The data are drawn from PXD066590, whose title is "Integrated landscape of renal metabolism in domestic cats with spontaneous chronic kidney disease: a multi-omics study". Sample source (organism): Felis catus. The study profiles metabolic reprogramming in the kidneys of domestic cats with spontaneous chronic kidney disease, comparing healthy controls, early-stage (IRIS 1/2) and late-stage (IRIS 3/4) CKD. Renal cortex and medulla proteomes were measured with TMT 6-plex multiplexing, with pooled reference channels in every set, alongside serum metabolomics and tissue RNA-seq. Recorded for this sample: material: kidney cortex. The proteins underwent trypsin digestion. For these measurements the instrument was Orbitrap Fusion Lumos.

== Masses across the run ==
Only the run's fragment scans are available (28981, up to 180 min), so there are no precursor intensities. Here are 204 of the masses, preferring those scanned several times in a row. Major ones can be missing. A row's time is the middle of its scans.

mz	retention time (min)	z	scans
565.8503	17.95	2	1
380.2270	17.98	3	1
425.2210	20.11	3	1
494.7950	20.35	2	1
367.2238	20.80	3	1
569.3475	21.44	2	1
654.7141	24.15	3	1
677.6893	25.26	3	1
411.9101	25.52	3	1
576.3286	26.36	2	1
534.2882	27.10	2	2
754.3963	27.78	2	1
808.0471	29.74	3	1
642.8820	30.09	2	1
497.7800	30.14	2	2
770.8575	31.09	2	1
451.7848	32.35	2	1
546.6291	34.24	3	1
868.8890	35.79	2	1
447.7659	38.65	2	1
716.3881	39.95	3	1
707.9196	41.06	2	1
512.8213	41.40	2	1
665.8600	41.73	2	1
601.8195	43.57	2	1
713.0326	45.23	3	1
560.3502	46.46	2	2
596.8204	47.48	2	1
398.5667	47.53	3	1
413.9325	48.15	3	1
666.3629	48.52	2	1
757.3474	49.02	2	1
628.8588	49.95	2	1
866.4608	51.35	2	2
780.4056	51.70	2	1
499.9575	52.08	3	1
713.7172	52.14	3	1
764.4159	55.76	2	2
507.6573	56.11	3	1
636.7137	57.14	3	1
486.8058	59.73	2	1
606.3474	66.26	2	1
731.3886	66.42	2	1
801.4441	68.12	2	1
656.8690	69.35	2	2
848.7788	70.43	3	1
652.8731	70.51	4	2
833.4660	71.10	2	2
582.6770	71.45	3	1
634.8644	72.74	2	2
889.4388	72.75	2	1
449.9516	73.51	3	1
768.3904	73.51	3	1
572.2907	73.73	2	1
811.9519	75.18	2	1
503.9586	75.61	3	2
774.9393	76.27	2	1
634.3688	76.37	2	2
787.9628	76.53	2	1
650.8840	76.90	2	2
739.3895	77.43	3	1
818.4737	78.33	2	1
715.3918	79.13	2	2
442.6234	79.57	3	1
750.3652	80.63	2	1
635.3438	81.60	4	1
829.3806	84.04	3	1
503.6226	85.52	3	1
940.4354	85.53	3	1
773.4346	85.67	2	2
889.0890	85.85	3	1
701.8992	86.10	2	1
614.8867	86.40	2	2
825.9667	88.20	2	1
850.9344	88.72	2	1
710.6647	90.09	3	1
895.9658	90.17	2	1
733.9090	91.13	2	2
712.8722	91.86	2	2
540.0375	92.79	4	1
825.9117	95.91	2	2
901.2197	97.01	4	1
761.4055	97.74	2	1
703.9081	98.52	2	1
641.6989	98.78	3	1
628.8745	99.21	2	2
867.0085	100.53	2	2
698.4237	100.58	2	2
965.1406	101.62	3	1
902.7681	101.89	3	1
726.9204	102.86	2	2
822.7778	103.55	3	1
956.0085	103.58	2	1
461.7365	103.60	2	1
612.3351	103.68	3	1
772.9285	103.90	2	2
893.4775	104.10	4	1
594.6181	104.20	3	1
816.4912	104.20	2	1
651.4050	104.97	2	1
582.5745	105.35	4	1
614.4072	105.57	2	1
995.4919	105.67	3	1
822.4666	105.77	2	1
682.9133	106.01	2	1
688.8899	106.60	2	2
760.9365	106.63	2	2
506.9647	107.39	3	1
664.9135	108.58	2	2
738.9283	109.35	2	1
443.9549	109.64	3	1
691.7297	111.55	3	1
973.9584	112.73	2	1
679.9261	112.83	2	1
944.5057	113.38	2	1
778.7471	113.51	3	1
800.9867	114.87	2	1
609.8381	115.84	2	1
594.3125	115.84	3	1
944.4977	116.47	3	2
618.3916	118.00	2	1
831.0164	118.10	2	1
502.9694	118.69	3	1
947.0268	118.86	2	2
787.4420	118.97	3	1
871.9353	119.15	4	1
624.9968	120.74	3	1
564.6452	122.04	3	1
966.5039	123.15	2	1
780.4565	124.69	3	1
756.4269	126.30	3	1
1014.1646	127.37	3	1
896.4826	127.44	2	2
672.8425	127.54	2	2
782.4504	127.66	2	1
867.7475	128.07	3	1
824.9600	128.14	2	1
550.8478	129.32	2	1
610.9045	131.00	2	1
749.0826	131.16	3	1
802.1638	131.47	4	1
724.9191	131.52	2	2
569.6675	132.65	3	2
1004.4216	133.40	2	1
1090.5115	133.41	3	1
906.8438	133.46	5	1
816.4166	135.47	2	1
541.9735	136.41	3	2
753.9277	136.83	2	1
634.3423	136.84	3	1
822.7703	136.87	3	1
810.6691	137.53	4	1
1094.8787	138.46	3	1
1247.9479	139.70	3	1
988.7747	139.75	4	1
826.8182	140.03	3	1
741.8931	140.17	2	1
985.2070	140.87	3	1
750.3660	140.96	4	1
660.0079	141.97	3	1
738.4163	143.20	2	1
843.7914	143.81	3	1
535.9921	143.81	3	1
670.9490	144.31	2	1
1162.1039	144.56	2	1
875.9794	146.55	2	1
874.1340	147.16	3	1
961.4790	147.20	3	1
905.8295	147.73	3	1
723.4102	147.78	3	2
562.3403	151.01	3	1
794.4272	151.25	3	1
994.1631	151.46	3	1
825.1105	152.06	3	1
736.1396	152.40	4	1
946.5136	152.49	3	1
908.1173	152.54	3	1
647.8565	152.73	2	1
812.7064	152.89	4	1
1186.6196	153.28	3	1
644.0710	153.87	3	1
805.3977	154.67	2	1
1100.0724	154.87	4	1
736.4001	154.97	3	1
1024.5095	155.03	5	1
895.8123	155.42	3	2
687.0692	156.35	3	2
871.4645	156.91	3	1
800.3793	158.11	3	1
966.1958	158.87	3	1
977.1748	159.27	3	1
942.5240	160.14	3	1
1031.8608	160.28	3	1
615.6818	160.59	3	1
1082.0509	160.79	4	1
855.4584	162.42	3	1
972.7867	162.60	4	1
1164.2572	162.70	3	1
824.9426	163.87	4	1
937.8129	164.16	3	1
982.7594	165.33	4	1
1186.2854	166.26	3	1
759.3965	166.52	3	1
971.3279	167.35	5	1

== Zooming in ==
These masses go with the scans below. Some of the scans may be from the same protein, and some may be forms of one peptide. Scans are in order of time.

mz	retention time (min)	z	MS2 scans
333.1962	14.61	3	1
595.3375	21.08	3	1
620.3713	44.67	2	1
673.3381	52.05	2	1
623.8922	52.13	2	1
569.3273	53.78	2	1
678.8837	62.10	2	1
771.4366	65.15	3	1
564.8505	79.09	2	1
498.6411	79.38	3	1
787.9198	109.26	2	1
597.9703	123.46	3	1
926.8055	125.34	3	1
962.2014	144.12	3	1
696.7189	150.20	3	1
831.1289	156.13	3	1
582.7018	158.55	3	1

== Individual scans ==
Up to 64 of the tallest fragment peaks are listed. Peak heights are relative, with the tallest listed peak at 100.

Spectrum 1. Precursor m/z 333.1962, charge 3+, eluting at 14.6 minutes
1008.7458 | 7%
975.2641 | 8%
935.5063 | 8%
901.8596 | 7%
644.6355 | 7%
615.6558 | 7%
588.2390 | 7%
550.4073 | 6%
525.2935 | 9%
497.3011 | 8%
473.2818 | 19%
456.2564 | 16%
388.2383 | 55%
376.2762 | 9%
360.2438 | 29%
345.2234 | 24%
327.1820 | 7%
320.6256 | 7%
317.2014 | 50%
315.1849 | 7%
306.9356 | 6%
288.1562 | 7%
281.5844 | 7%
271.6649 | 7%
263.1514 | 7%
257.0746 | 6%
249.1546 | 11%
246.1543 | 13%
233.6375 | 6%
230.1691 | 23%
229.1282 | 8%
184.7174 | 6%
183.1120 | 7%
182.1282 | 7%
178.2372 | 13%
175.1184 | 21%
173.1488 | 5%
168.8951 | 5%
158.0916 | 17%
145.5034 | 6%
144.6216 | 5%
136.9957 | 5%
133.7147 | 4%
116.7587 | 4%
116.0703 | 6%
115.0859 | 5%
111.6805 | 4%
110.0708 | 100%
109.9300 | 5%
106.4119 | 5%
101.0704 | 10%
Peak annotations: 101.0704 is Q immonium; 110.0708 is H immonium; 158.0916 is y(1)-17; 175.1184 is y(1); 229.1282 is y(2)-17; 230.1691 is tag ion; 246.1543 is y(2); 263.1514 is b(3)(2+); 317.2014 is b(1); 327.1820 is b(4)(2+); 345.2234 is y(3); 360.2438 is a(2); 388.2383 is b(2); 456.2564 is y(4)-17; 473.2818 is y(4); 497.3011 is a(3); 525.2935 is b(3)
First choice: (tmt)-SAHQVAR - confident

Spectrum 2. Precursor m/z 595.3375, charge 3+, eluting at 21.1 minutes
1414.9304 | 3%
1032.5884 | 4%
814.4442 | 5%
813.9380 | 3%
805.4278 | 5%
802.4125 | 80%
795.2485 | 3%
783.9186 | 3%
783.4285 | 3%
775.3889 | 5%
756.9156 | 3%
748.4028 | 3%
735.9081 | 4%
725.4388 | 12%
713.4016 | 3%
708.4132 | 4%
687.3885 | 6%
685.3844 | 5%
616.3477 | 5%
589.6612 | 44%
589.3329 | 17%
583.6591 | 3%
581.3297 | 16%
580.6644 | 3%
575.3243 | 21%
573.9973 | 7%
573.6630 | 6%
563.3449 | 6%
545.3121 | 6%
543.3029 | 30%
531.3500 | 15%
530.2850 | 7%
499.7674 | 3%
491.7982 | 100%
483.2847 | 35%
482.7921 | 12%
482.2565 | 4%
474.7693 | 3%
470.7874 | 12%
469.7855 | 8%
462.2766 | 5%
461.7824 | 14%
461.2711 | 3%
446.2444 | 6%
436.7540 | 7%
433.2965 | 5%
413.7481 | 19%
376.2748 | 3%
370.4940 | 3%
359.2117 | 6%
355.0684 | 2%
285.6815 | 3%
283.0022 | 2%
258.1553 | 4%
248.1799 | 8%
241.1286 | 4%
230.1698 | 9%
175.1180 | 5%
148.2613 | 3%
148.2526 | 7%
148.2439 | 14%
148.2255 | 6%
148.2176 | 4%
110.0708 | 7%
Peak annotations: 175.1180 is y(1); 230.1698 is tag ion; 258.1553 is internal TR; 359.2117 is b(1); 446.2444 is b(2); 482.7921 is y(8)-18(2+); 483.2847 is y(8)-17(2+); 491.7982 is y(8)(2+); 530.2850 is b(8)(2+); 545.3121 is b(3); 589.3329 is precursor-18(3+); 589.6612 is precursor-17(3+); 616.3477 is b(4); 687.3885 is b(5); 708.4132 is y(6)-17; 713.4016 is y(13)(2+); 725.4388 is y(6); 748.4028 is b(12)-17(2+); 756.9156 is b(12)(2+); 802.4125 is b(6)
First choice: (tmt)-ESVAADTRPTVRPR - confident

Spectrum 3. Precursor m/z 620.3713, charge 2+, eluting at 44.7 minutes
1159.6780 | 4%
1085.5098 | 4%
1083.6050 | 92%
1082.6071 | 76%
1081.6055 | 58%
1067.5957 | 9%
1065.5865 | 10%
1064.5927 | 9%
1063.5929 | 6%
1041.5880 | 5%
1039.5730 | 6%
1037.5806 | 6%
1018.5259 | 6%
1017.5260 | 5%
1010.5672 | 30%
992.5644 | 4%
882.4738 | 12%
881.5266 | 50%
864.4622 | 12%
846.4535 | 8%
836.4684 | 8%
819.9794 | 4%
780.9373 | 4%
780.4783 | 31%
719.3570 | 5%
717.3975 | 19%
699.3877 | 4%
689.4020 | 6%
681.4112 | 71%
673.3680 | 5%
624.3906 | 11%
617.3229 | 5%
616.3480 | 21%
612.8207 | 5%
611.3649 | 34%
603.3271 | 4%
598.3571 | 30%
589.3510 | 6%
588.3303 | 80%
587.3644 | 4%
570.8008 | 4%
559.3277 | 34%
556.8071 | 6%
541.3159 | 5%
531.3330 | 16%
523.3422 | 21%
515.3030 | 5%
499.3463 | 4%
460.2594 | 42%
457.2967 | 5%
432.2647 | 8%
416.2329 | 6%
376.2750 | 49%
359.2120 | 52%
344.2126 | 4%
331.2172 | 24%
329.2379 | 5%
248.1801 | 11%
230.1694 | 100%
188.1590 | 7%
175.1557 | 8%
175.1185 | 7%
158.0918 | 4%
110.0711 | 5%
Peak annotations: 230.1694 is tag ion; 331.2172 is a(1); 359.2120 is b(1); 376.2750 is y(1); 432.2647 is a(2); 460.2594 is b(2); 523.3422 is y(2); 531.3330 is a(3); 541.3159 is b(3)-18; 559.3277 is b(3); 611.3649 is precursor-18(2+); 616.3480 is b(4); 624.3906 is y(3); 681.4112 is y(4); 689.4020 is a(5); 699.3877 is b(5)-18; 717.3975 is b(5); 780.4783 is y(5); 836.4684 is a(6); 846.4535 is b(6)-18; 864.4622 is b(6); 881.5266 is y(6)
First choice: (tmt)-ETVGTFK(tmt) - confident

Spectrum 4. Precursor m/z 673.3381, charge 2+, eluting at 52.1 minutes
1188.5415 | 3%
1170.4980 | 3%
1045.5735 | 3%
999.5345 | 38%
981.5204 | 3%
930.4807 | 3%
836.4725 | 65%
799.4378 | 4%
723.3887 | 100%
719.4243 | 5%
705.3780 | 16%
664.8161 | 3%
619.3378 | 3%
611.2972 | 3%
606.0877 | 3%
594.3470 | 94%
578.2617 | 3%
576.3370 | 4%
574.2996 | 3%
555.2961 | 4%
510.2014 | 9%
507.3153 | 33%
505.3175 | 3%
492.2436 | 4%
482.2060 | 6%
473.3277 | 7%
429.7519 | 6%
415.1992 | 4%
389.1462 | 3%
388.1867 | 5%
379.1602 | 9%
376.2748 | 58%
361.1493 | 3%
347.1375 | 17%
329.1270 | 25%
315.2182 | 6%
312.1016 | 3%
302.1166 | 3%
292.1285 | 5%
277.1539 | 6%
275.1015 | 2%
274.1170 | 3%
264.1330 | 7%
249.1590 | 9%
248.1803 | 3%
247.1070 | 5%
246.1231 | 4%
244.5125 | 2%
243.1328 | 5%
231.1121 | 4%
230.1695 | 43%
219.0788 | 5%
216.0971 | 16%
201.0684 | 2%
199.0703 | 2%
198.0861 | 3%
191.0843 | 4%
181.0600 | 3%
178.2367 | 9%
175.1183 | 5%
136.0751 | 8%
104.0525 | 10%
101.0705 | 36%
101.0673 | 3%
Peak annotations: 101.0705 is Q immonium; 104.0525 is M immonium; 136.0751 is Y immonium; 191.0843 is a(2); 198.0861 is internal SQ-18; 201.0684 is b(2)-18; 216.0971 is internal SQ; 219.0788 is b(2); 230.1695 is tag ion; 243.1328 is internal LE; 249.1590 is internal YL-28; 264.1330 is internal QY-28; 277.1539 is internal YL; 292.1285 is internal QY; 329.1270 is b(3)-18; 347.1375 is b(3); 361.1493 is internal SQY-18; 376.2748 is y(1); 379.1602 is internal SQY; 482.2060 is a(4); 492.2436 is internal SQYL; 507.3153 is y(2); 510.2014 is b(4); 555.2961 is y(7)-18(2+); 576.3370 is y(3)-18; 594.3470 is y(3); 705.3780 is y(4)-18; 723.3887 is y(4); 836.4725 is y(5); 981.5204 is y(6)-18; 999.5345 is y(6)
First choice: MSQYLESMK(tmt) - confident

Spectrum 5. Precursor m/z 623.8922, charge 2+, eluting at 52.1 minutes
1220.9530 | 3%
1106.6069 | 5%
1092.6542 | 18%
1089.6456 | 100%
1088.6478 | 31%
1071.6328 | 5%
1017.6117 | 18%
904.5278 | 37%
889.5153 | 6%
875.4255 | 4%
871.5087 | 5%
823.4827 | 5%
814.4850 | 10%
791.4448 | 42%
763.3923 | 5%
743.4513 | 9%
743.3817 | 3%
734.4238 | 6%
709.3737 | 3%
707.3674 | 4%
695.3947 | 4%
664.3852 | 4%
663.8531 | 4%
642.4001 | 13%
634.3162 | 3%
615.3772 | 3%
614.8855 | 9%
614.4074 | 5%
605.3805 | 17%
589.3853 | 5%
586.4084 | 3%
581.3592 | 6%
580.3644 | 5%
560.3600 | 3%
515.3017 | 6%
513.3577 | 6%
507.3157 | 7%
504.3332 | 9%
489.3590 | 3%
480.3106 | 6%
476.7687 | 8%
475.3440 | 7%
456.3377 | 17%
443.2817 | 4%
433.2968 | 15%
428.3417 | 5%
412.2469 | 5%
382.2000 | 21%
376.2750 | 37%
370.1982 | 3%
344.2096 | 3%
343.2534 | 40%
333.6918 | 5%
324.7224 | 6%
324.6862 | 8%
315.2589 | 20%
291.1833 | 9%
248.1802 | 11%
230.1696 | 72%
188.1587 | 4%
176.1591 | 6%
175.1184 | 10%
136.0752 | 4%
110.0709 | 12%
Peak annotations: 230.1696 is tag ion; 315.2589 is a(1); 343.2534 is b(1); 376.2750 is y(1); 428.3417 is a(2); 433.2968 is y(2); 456.3377 is b(2); 504.3332 is y(3); 513.3577 is b(3); 605.3805 is y(4); 614.4074 is a(4); 614.8855 is precursor-18(2+); 615.3772 is precursor-17(2+); 642.4001 is b(4); 734.4238 is y(5); 743.4513 is b(5); 791.4448 is y(6); 814.4850 is b(6); 871.5087 is b(7); 904.5278 is y(7)
First choice: (tmt)-LIGETAGK(tmt) - confident

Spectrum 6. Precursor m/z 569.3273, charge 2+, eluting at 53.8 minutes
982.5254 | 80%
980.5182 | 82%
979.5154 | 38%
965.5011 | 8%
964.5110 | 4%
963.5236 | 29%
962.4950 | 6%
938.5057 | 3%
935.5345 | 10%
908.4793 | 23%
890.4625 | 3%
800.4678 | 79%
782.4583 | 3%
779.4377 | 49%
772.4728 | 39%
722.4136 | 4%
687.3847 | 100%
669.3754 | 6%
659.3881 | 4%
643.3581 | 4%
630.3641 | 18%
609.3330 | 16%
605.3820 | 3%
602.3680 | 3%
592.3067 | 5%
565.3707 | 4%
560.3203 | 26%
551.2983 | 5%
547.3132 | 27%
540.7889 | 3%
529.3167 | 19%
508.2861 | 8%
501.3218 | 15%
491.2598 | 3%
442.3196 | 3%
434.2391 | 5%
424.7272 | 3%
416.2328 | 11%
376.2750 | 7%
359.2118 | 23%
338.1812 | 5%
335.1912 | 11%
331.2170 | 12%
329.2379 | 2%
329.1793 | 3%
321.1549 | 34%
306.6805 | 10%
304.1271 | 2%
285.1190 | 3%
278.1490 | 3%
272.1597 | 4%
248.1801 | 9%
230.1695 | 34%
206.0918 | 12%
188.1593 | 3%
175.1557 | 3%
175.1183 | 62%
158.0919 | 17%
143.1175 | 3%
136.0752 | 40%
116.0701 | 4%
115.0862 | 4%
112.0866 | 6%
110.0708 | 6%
Peak annotations: 112.0866 is R-17 immonium; 136.0752 is Y immonium; 158.0919 is y(1)-17; 175.1183 is y(1); 230.1695 is tag ion; 272.1597 is internal GIT; 321.1549 is y(2)-17; 329.1793 is internal GITG; 331.2170 is a(1); 338.1812 is y(2); 359.2118 is b(1); 416.2328 is b(2); 434.2391 is y(3)-17; 491.2598 is y(4)-17; 501.3218 is a(3); 508.2861 is y(4); 529.3167 is b(3); 560.3203 is precursor-18(2+); 592.3067 is y(5)-17; 602.3680 is a(4); 609.3330 is y(5); 630.3641 is b(4); 659.3881 is a(5); 669.3754 is b(5)-18; 687.3847 is b(5); 722.4136 is y(6); 772.4728 is a(6); 779.4377 is y(7); 782.4583 is b(6)-18; 800.4678 is b(6); 935.5345 is a(7); 963.5236 is b(7)
First choice: (tmt)-EGITGLYR - confident

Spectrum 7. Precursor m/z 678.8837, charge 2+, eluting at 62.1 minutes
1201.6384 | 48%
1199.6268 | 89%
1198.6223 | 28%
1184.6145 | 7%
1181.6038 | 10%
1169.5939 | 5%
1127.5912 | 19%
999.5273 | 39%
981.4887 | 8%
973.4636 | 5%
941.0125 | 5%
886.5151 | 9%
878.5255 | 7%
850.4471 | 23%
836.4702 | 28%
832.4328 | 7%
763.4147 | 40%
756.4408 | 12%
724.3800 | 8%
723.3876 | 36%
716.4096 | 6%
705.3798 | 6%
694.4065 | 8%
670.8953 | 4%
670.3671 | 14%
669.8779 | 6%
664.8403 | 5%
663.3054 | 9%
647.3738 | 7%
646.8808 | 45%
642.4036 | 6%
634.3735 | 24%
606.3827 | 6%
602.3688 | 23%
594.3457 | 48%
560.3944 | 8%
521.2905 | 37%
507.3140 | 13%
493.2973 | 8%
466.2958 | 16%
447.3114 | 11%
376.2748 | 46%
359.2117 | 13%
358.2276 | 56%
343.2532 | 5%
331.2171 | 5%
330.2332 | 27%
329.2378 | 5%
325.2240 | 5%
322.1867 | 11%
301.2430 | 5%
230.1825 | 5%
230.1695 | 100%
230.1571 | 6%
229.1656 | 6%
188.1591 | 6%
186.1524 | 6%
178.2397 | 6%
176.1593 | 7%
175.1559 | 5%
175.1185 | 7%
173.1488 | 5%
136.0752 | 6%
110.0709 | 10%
Against scan 4, this peptide measures about 11.09 Da heavier. Shared peaks include scan 4's y(1), y(2), y(3), y(4), y(5) and y(6). Shifted by that mass: scan 4's b(3) to 358.2276 (b(1) here), b(4) to 521.2905 (b(2) here).
Peak annotations: 136.0752 is Y immonium; 230.1695 is tag ion; 330.2332 is a(1); 358.2276 is b(1); 376.2748 is y(1); 493.2973 is a(2); 507.3140 is y(2); 521.2905 is b(2); 594.3457 is y(3); 606.3827 is a(3); 634.3735 is b(3); 669.8779 is precursor-18(2+); 670.3671 is precursor-17(2+); 705.3798 is y(4)-18; 723.3876 is y(4); 763.4147 is b(4); 832.4328 is b(5)-18; 836.4702 is y(5); 850.4471 is b(5); 981.4887 is b(6); 999.5273 is y(6)
First choice: (tmt)-QYLESMK(tmt) - confident

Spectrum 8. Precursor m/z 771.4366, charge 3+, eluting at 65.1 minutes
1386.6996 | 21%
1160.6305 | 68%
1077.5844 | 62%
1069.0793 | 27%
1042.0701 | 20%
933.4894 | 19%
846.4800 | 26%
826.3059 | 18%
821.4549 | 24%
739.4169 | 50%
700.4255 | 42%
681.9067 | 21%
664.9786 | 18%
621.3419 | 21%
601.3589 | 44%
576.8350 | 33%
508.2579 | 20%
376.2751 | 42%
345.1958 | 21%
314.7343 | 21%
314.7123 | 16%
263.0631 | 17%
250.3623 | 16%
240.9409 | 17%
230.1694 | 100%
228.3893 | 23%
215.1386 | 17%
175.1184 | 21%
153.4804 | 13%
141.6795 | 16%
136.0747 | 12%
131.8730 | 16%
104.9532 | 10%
Peak annotations: 136.0747 is Y immonium; 230.1694 is tag ion; 345.1958 is b(1); 376.2751 is y(1); 508.2579 is b(2); 576.8350 is b(6)(2+); 621.3419 is b(3); 681.9067 is b(8)(2+); 821.4549 is y(6); 846.4800 is y(12)(2+); 933.4894 is b(13)(2+); 1160.6305 is y(9)
First choice: (tmt)-DYISSK(tmt)PLETGSEAK(tmt) - confident

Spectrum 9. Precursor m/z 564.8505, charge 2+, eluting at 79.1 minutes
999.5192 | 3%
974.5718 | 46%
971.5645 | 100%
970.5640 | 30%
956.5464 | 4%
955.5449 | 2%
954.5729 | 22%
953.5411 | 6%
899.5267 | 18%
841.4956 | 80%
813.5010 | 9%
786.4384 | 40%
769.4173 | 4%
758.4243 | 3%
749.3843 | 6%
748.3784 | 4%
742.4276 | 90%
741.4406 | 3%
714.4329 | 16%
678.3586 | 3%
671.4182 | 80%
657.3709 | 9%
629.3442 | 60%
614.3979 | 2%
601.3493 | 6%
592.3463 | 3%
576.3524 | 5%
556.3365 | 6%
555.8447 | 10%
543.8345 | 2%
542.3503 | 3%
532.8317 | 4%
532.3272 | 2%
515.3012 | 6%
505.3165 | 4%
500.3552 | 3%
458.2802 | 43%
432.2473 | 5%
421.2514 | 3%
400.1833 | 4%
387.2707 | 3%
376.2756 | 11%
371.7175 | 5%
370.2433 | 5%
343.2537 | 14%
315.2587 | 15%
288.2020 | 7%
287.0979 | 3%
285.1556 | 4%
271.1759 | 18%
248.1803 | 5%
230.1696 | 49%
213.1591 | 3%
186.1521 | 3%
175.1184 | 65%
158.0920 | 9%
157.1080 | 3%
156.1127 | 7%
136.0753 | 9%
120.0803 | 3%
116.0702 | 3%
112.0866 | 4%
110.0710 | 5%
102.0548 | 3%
Peak annotations: 112.0866 is R-17 immonium; 157.1080 is y(1)-18; 158.0920 is y(1)-17; 175.1184 is y(1); 213.1591 is internal LV; 230.1696 is tag ion; 271.1759 is y(2)-17; 285.1556 is internal GNL; 287.0979 is internal DGN; 288.2020 is y(2); 315.2587 is a(1); 343.2537 is b(1); 370.2433 is y(3)-17; 387.2707 is y(3); 400.1833 is internal DGNL; 458.2802 is b(2); 500.3552 is y(4); 515.3012 is b(3); 555.8447 is precursor-18(2+); 556.3365 is precursor-17(2+); 601.3493 is a(4); 614.3979 is y(5); 629.3442 is b(4); 671.4182 is y(6); 714.4329 is a(5); 742.4276 is b(5); 769.4173 is y(7)-17; 786.4384 is y(7); 813.5010 is a(6); 841.4956 is b(6); 954.5729 is b(7)
First choice: (tmt)-IDGNLVIR - confident

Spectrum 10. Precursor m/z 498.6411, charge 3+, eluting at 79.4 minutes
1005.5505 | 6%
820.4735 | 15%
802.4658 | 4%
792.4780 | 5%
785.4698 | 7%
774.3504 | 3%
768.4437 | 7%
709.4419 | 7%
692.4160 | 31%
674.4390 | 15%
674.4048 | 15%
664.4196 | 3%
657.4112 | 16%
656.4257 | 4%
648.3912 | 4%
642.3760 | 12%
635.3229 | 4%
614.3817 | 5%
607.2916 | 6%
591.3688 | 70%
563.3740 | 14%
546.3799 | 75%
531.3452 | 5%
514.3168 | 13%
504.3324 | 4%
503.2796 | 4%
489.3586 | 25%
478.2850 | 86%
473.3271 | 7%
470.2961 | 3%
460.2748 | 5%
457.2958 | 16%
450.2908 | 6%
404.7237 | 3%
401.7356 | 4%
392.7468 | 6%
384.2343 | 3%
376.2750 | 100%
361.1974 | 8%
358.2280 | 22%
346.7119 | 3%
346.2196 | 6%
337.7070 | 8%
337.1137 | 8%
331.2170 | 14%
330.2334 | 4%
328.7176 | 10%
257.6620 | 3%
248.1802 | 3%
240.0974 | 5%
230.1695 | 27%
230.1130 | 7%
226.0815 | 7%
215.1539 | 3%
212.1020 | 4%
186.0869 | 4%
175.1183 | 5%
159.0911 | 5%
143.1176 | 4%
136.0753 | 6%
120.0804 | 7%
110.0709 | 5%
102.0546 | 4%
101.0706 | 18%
Peak annotations: 101.0706 is Q immonium; 120.0804 is F immonium; 186.0869 is internal QG; 212.1020 is internal TQ-18; 230.1130 is internal TQ; 230.1695 is tag ion; 331.2170 is b(1); 376.2750 is y(1); 450.2908 is a(2); 460.2748 is b(2)-18; 478.2850 is b(2); 489.3586 is y(2); 546.3799 is y(3); 563.3740 is a(3); 591.3688 is b(3); 656.4257 is y(4)-18; 657.4112 is y(4)-17; 664.4196 is a(4); 674.4048 is b(4)-18; 674.4390 is y(4); 692.4160 is b(4); 785.4698 is y(5)-17; 792.4780 is a(5); 802.4658 is b(5)-18; 820.4735 is b(5); 1005.5505 is b(7)
First choice: (tmt)-TFITQQGIK(tmt) - confident

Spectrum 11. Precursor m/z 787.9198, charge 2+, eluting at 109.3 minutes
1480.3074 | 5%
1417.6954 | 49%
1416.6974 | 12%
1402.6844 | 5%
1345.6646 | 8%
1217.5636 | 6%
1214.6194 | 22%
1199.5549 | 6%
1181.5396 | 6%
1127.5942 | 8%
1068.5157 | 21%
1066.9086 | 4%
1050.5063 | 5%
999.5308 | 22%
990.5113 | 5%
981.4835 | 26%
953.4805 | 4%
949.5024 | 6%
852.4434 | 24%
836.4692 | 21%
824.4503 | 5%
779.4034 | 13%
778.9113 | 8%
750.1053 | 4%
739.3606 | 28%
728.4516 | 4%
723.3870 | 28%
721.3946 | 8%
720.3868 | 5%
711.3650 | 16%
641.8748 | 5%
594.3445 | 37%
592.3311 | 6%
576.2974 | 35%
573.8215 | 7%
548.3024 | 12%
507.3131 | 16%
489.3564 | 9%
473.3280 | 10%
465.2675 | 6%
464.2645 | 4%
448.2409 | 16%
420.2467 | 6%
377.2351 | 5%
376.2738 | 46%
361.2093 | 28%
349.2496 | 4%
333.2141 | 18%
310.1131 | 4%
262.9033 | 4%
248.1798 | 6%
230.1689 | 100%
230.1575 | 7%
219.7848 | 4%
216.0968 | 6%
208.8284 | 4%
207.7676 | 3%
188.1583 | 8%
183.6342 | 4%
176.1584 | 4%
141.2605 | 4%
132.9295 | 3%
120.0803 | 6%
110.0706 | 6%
Relative to scan 4, this peptide measures about 229.16 Da heavier. Recurring here: that scan's y(1), y(2), y(3), y(4), y(5) and y(6). Shifted by that mass: that scan's b(2) to 448.2409, b(3) to 576.2974, b(4) to 739.3606.
Peak annotations: 216.0968 is internal SQ; 230.1689 is tag ion; 333.2141 is a(1); 361.2093 is b(1); 376.2738 is y(1); 420.2467 is a(2); 448.2409 is b(2); 507.3131 is y(2); 548.3024 is a(3); 576.2974 is b(3); 594.3445 is y(3); 711.3650 is a(4); 723.3870 is y(4); 739.3606 is b(4); 778.9113 is precursor-18(2+); 779.4034 is precursor-17(2+); 824.4503 is a(5); 836.4692 is y(5); 852.4434 is b(5); 981.4835 is b(6); 999.5308 is y(6); 1050.5063 is b(7)-18; 1068.5157 is b(7); 1127.5942 is y(7); 1181.5396 is b(8)-18; 1199.5549 is b(8); 1214.6194 is y(8)
First choice: (tmt)-MSQYLESMK(tmt) - confident

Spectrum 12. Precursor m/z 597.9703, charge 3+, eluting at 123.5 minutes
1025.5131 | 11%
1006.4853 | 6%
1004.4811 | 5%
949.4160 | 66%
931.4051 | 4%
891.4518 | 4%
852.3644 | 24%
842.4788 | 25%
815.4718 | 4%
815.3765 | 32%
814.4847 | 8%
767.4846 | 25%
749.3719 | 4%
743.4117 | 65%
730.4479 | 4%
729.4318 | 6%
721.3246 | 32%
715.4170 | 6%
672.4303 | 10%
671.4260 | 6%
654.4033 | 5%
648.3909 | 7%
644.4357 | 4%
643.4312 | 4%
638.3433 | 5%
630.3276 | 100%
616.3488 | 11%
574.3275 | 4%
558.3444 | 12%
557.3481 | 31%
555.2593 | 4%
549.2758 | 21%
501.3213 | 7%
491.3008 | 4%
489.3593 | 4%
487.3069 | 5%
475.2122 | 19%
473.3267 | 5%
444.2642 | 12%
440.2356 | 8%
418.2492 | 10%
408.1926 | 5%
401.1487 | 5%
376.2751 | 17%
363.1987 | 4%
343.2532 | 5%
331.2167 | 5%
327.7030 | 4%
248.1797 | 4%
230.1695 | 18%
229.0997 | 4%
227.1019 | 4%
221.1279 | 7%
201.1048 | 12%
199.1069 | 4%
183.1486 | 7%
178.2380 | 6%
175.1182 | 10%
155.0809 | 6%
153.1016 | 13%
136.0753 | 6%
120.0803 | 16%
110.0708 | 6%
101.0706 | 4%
Peak annotations: -
First choice: unassigned
A peptide near this m/z would explain some peaks: (tmt)-VDIPLPIPYDHQR (3+, m/z 598.00): 175.1182 is y(1); 440.2356 is y(3); 444.2642 is b(2); 555.2593 is y(4); 557.3481 is b(3); 654.4033 is b(4); 767.4846 is b(5); 815.3765 is y(6); 1025.5131 is y(8)

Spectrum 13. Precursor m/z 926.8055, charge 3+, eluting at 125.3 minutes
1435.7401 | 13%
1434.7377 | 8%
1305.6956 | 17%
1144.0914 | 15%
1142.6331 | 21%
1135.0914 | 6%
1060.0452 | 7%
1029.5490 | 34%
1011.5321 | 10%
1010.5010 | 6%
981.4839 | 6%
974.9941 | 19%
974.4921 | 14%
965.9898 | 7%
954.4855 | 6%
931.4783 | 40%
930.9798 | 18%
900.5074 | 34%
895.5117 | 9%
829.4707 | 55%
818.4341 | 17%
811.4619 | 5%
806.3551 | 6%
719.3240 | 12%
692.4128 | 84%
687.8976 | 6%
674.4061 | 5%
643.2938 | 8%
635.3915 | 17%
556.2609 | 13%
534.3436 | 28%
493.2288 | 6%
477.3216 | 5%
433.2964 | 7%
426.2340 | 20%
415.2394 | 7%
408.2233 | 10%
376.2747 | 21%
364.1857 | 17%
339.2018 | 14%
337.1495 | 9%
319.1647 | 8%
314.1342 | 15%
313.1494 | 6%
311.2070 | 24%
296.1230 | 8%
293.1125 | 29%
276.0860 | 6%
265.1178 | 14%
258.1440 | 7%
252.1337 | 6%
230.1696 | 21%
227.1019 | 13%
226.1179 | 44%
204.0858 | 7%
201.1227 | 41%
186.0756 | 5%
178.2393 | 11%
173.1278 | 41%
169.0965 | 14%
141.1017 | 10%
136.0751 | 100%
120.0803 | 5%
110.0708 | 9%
Peak annotations: -
First choice: no peptide assigned

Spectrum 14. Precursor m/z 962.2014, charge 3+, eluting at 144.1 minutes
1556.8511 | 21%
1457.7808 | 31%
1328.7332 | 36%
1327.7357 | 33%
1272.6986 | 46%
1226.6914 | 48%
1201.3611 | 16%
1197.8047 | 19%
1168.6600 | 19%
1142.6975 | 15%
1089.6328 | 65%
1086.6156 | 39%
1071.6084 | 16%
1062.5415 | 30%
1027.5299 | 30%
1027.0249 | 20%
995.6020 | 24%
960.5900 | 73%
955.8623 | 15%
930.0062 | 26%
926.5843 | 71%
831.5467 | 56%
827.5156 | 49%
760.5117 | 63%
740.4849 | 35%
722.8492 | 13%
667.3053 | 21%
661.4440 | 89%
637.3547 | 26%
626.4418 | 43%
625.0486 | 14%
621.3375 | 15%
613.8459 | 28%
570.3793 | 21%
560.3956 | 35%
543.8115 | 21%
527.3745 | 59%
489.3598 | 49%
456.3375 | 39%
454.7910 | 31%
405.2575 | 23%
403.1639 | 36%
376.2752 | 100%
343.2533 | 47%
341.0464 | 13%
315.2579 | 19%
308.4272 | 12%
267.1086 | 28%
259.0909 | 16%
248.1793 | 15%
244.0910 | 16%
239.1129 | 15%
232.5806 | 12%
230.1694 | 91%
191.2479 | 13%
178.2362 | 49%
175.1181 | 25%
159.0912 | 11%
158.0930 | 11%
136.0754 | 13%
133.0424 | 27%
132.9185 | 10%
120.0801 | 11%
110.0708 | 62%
Peak annotations: -
First choice: no confident match

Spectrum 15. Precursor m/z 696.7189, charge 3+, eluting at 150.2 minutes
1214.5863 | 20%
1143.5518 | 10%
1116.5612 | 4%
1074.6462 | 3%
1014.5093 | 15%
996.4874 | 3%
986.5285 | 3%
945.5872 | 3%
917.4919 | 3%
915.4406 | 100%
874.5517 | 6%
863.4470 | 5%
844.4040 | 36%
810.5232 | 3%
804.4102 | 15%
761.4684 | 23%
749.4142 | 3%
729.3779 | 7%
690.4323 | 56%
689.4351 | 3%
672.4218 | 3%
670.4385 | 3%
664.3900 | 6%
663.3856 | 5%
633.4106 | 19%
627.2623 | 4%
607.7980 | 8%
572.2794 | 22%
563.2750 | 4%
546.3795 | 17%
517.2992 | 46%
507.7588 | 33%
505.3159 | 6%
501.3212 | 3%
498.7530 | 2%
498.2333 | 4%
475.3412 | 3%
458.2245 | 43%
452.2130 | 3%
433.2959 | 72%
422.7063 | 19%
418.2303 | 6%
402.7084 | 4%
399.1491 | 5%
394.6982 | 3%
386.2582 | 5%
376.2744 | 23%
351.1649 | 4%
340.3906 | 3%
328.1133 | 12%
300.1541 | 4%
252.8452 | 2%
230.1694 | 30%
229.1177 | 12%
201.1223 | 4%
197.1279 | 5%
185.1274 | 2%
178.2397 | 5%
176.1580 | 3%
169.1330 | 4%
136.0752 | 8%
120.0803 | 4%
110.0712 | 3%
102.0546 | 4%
Peak annotations: 102.0546 is E immonium; 169.1330 is internal VP-28; 185.1274 is internal AL; 197.1279 is internal VP; 201.1223 is internal SL; 229.1177 is internal VE; 230.1694 is tag ion; 300.1541 is internal AVE; 328.1133 is internal PDD; 376.2744 is y(1); 399.1491 is internal PDDA; 418.2303 is b(2); 433.2959 is y(2); 517.2992 is b(3); 546.3795 is y(3); 627.2623 is internal PDDAVE; 633.4106 is y(4); 672.4218 is y(5)-18; 690.4323 is y(5); 729.3779 is b(5); 761.4684 is y(6); 844.4040 is b(6); 874.5517 is y(7); 915.4406 is b(7); 945.5872 is y(8); 1014.5093 is b(8); 1143.5518 is b(9); 1214.5863 is b(10)
First choice: (tmt)-GMVPDDAVEALAGSLGK(tmt) - confident

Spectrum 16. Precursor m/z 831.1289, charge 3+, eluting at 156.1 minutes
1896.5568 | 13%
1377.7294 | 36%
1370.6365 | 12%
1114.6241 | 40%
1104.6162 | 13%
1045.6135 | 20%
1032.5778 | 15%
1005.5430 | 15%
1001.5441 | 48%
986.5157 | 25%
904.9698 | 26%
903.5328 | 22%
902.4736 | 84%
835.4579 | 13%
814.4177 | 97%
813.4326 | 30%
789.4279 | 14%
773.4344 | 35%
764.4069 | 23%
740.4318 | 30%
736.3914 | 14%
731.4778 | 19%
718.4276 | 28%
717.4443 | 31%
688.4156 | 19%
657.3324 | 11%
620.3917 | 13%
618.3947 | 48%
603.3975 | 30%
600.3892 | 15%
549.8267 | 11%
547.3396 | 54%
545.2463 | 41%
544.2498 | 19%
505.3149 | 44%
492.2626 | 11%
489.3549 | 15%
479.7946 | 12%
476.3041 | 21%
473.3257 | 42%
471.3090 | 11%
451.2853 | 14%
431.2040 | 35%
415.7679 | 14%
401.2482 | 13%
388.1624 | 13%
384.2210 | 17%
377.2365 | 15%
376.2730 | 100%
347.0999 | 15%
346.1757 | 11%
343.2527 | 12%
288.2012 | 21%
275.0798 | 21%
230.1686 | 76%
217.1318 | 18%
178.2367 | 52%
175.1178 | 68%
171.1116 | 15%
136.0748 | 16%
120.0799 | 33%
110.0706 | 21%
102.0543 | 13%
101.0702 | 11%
Peak annotations: 102.0543 is E immonium; 120.0799 is F immonium; 230.1686 is tag ion; 346.1757 is internal PFT; 376.2730 is y(1); 377.2365 is b(1); 476.3041 is b(2); 505.3149 is y(2); 547.3396 is b(3); 600.3892 is y(3)-18; 618.3947 is y(3); 731.4778 is y(4); 773.4344 is b(5); 902.4736 is b(6); 903.5328 is y(6); 1001.5441 is b(7); 1032.5778 is y(7); 1114.6241 is b(8); 1377.7294 is y(10)
First choice: (tmt)-FVAPEEVLPFTEGDILEK(tmt) - confident

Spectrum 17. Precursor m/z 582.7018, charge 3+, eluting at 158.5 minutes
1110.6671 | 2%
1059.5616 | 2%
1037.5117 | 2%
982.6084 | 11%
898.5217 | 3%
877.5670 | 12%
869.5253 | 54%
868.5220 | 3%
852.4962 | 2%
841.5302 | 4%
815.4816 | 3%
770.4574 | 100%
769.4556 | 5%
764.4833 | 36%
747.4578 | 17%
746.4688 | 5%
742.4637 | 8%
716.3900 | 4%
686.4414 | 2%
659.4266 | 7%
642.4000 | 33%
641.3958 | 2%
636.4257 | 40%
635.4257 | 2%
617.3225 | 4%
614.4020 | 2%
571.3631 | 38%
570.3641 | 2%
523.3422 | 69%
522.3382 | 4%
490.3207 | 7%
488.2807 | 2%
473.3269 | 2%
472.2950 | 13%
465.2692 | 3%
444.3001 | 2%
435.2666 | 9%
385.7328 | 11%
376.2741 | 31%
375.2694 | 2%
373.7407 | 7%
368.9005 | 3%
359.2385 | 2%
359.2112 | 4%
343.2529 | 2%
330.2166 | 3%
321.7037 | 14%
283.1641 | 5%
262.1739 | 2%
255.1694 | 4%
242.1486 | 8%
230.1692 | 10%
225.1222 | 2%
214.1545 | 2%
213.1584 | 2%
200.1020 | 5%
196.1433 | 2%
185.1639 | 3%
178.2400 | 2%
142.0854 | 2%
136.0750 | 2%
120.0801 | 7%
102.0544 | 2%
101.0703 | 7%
Peak annotations: 101.0703 is Q immonium; 102.0544 is E immonium; 120.0801 is F immonium; 185.1639 is internal IV-28; 200.1020 is internal AQ; 213.1584 is internal IV; 214.1545 is internal IQ-28; 230.1692 is tag ion; 242.1486 is internal IQ; 262.1739 is y(2)(2+); 359.2112 is b(1); 376.2741 is y(1); 444.3001 is a(2); 472.2950 is b(2); 523.3422 is y(2); 571.3631 is b(3); 614.4020 is a(4); 636.4257 is y(3); 642.4000 is b(4); 742.4637 is a(5); 746.4688 is y(4)-18; 747.4578 is y(4)-17; 764.4833 is y(4); 770.4574 is b(5); 841.5302 is a(6); 852.4962 is b(6)-17; 869.5253 is b(6); 877.5670 is y(5); 982.6084 is b(7); 1110.6671 is b(8)
First choice: (tmt)-EIVAQVIQLFK(tmt) - confident

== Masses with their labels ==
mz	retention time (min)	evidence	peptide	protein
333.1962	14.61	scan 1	(tmt)-SAHQVAR	PKM
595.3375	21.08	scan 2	(tmt)-ESVAADTRPTVRPR	NDUFS3
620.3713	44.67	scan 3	(tmt)-ETVGTFK(tmt)	BCAT1
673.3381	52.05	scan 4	MSQYLESMK(tmt)	CYB5R3
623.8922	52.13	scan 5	(tmt)-LIGETAGK(tmt)	ASL
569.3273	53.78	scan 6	(tmt)-EGITGLYR	SLC25A20
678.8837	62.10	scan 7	(tmt)-QYLESMK(tmt)	CYB5R3
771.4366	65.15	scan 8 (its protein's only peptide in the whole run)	(tmt)-DYISSK(tmt)PLETGSEAK(tmt)	STARD7 (rests on one peptide)
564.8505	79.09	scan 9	(tmt)-IDGNLVIR	CYB5R3
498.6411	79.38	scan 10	(tmt)-TFITQQGIK(tmt)	AP2M1
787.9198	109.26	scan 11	(tmt)-MSQYLESMK(tmt)	CYB5R3
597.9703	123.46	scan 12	unknown	-
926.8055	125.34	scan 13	unknown	-
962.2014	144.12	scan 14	unknown	-
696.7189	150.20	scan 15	(tmt)-GMVPDDAVEALAGSLGK(tmt)	CAST
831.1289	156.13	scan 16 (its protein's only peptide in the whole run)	(tmt)-FVAPEEVLPFTEGDILEK(tmt)	EIF2B2 (rests on one peptide)
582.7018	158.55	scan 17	(tmt)-EIVAQVIQLFK(tmt)	HYKK

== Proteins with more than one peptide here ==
- Scans 4, 7, 9 and 11: 3 peptides of NADH-cytochrome b5 reductase (CYB5R3, A0A1W7GKK0). These scans cover residues 62-69 and 104-112 of its 278 residues.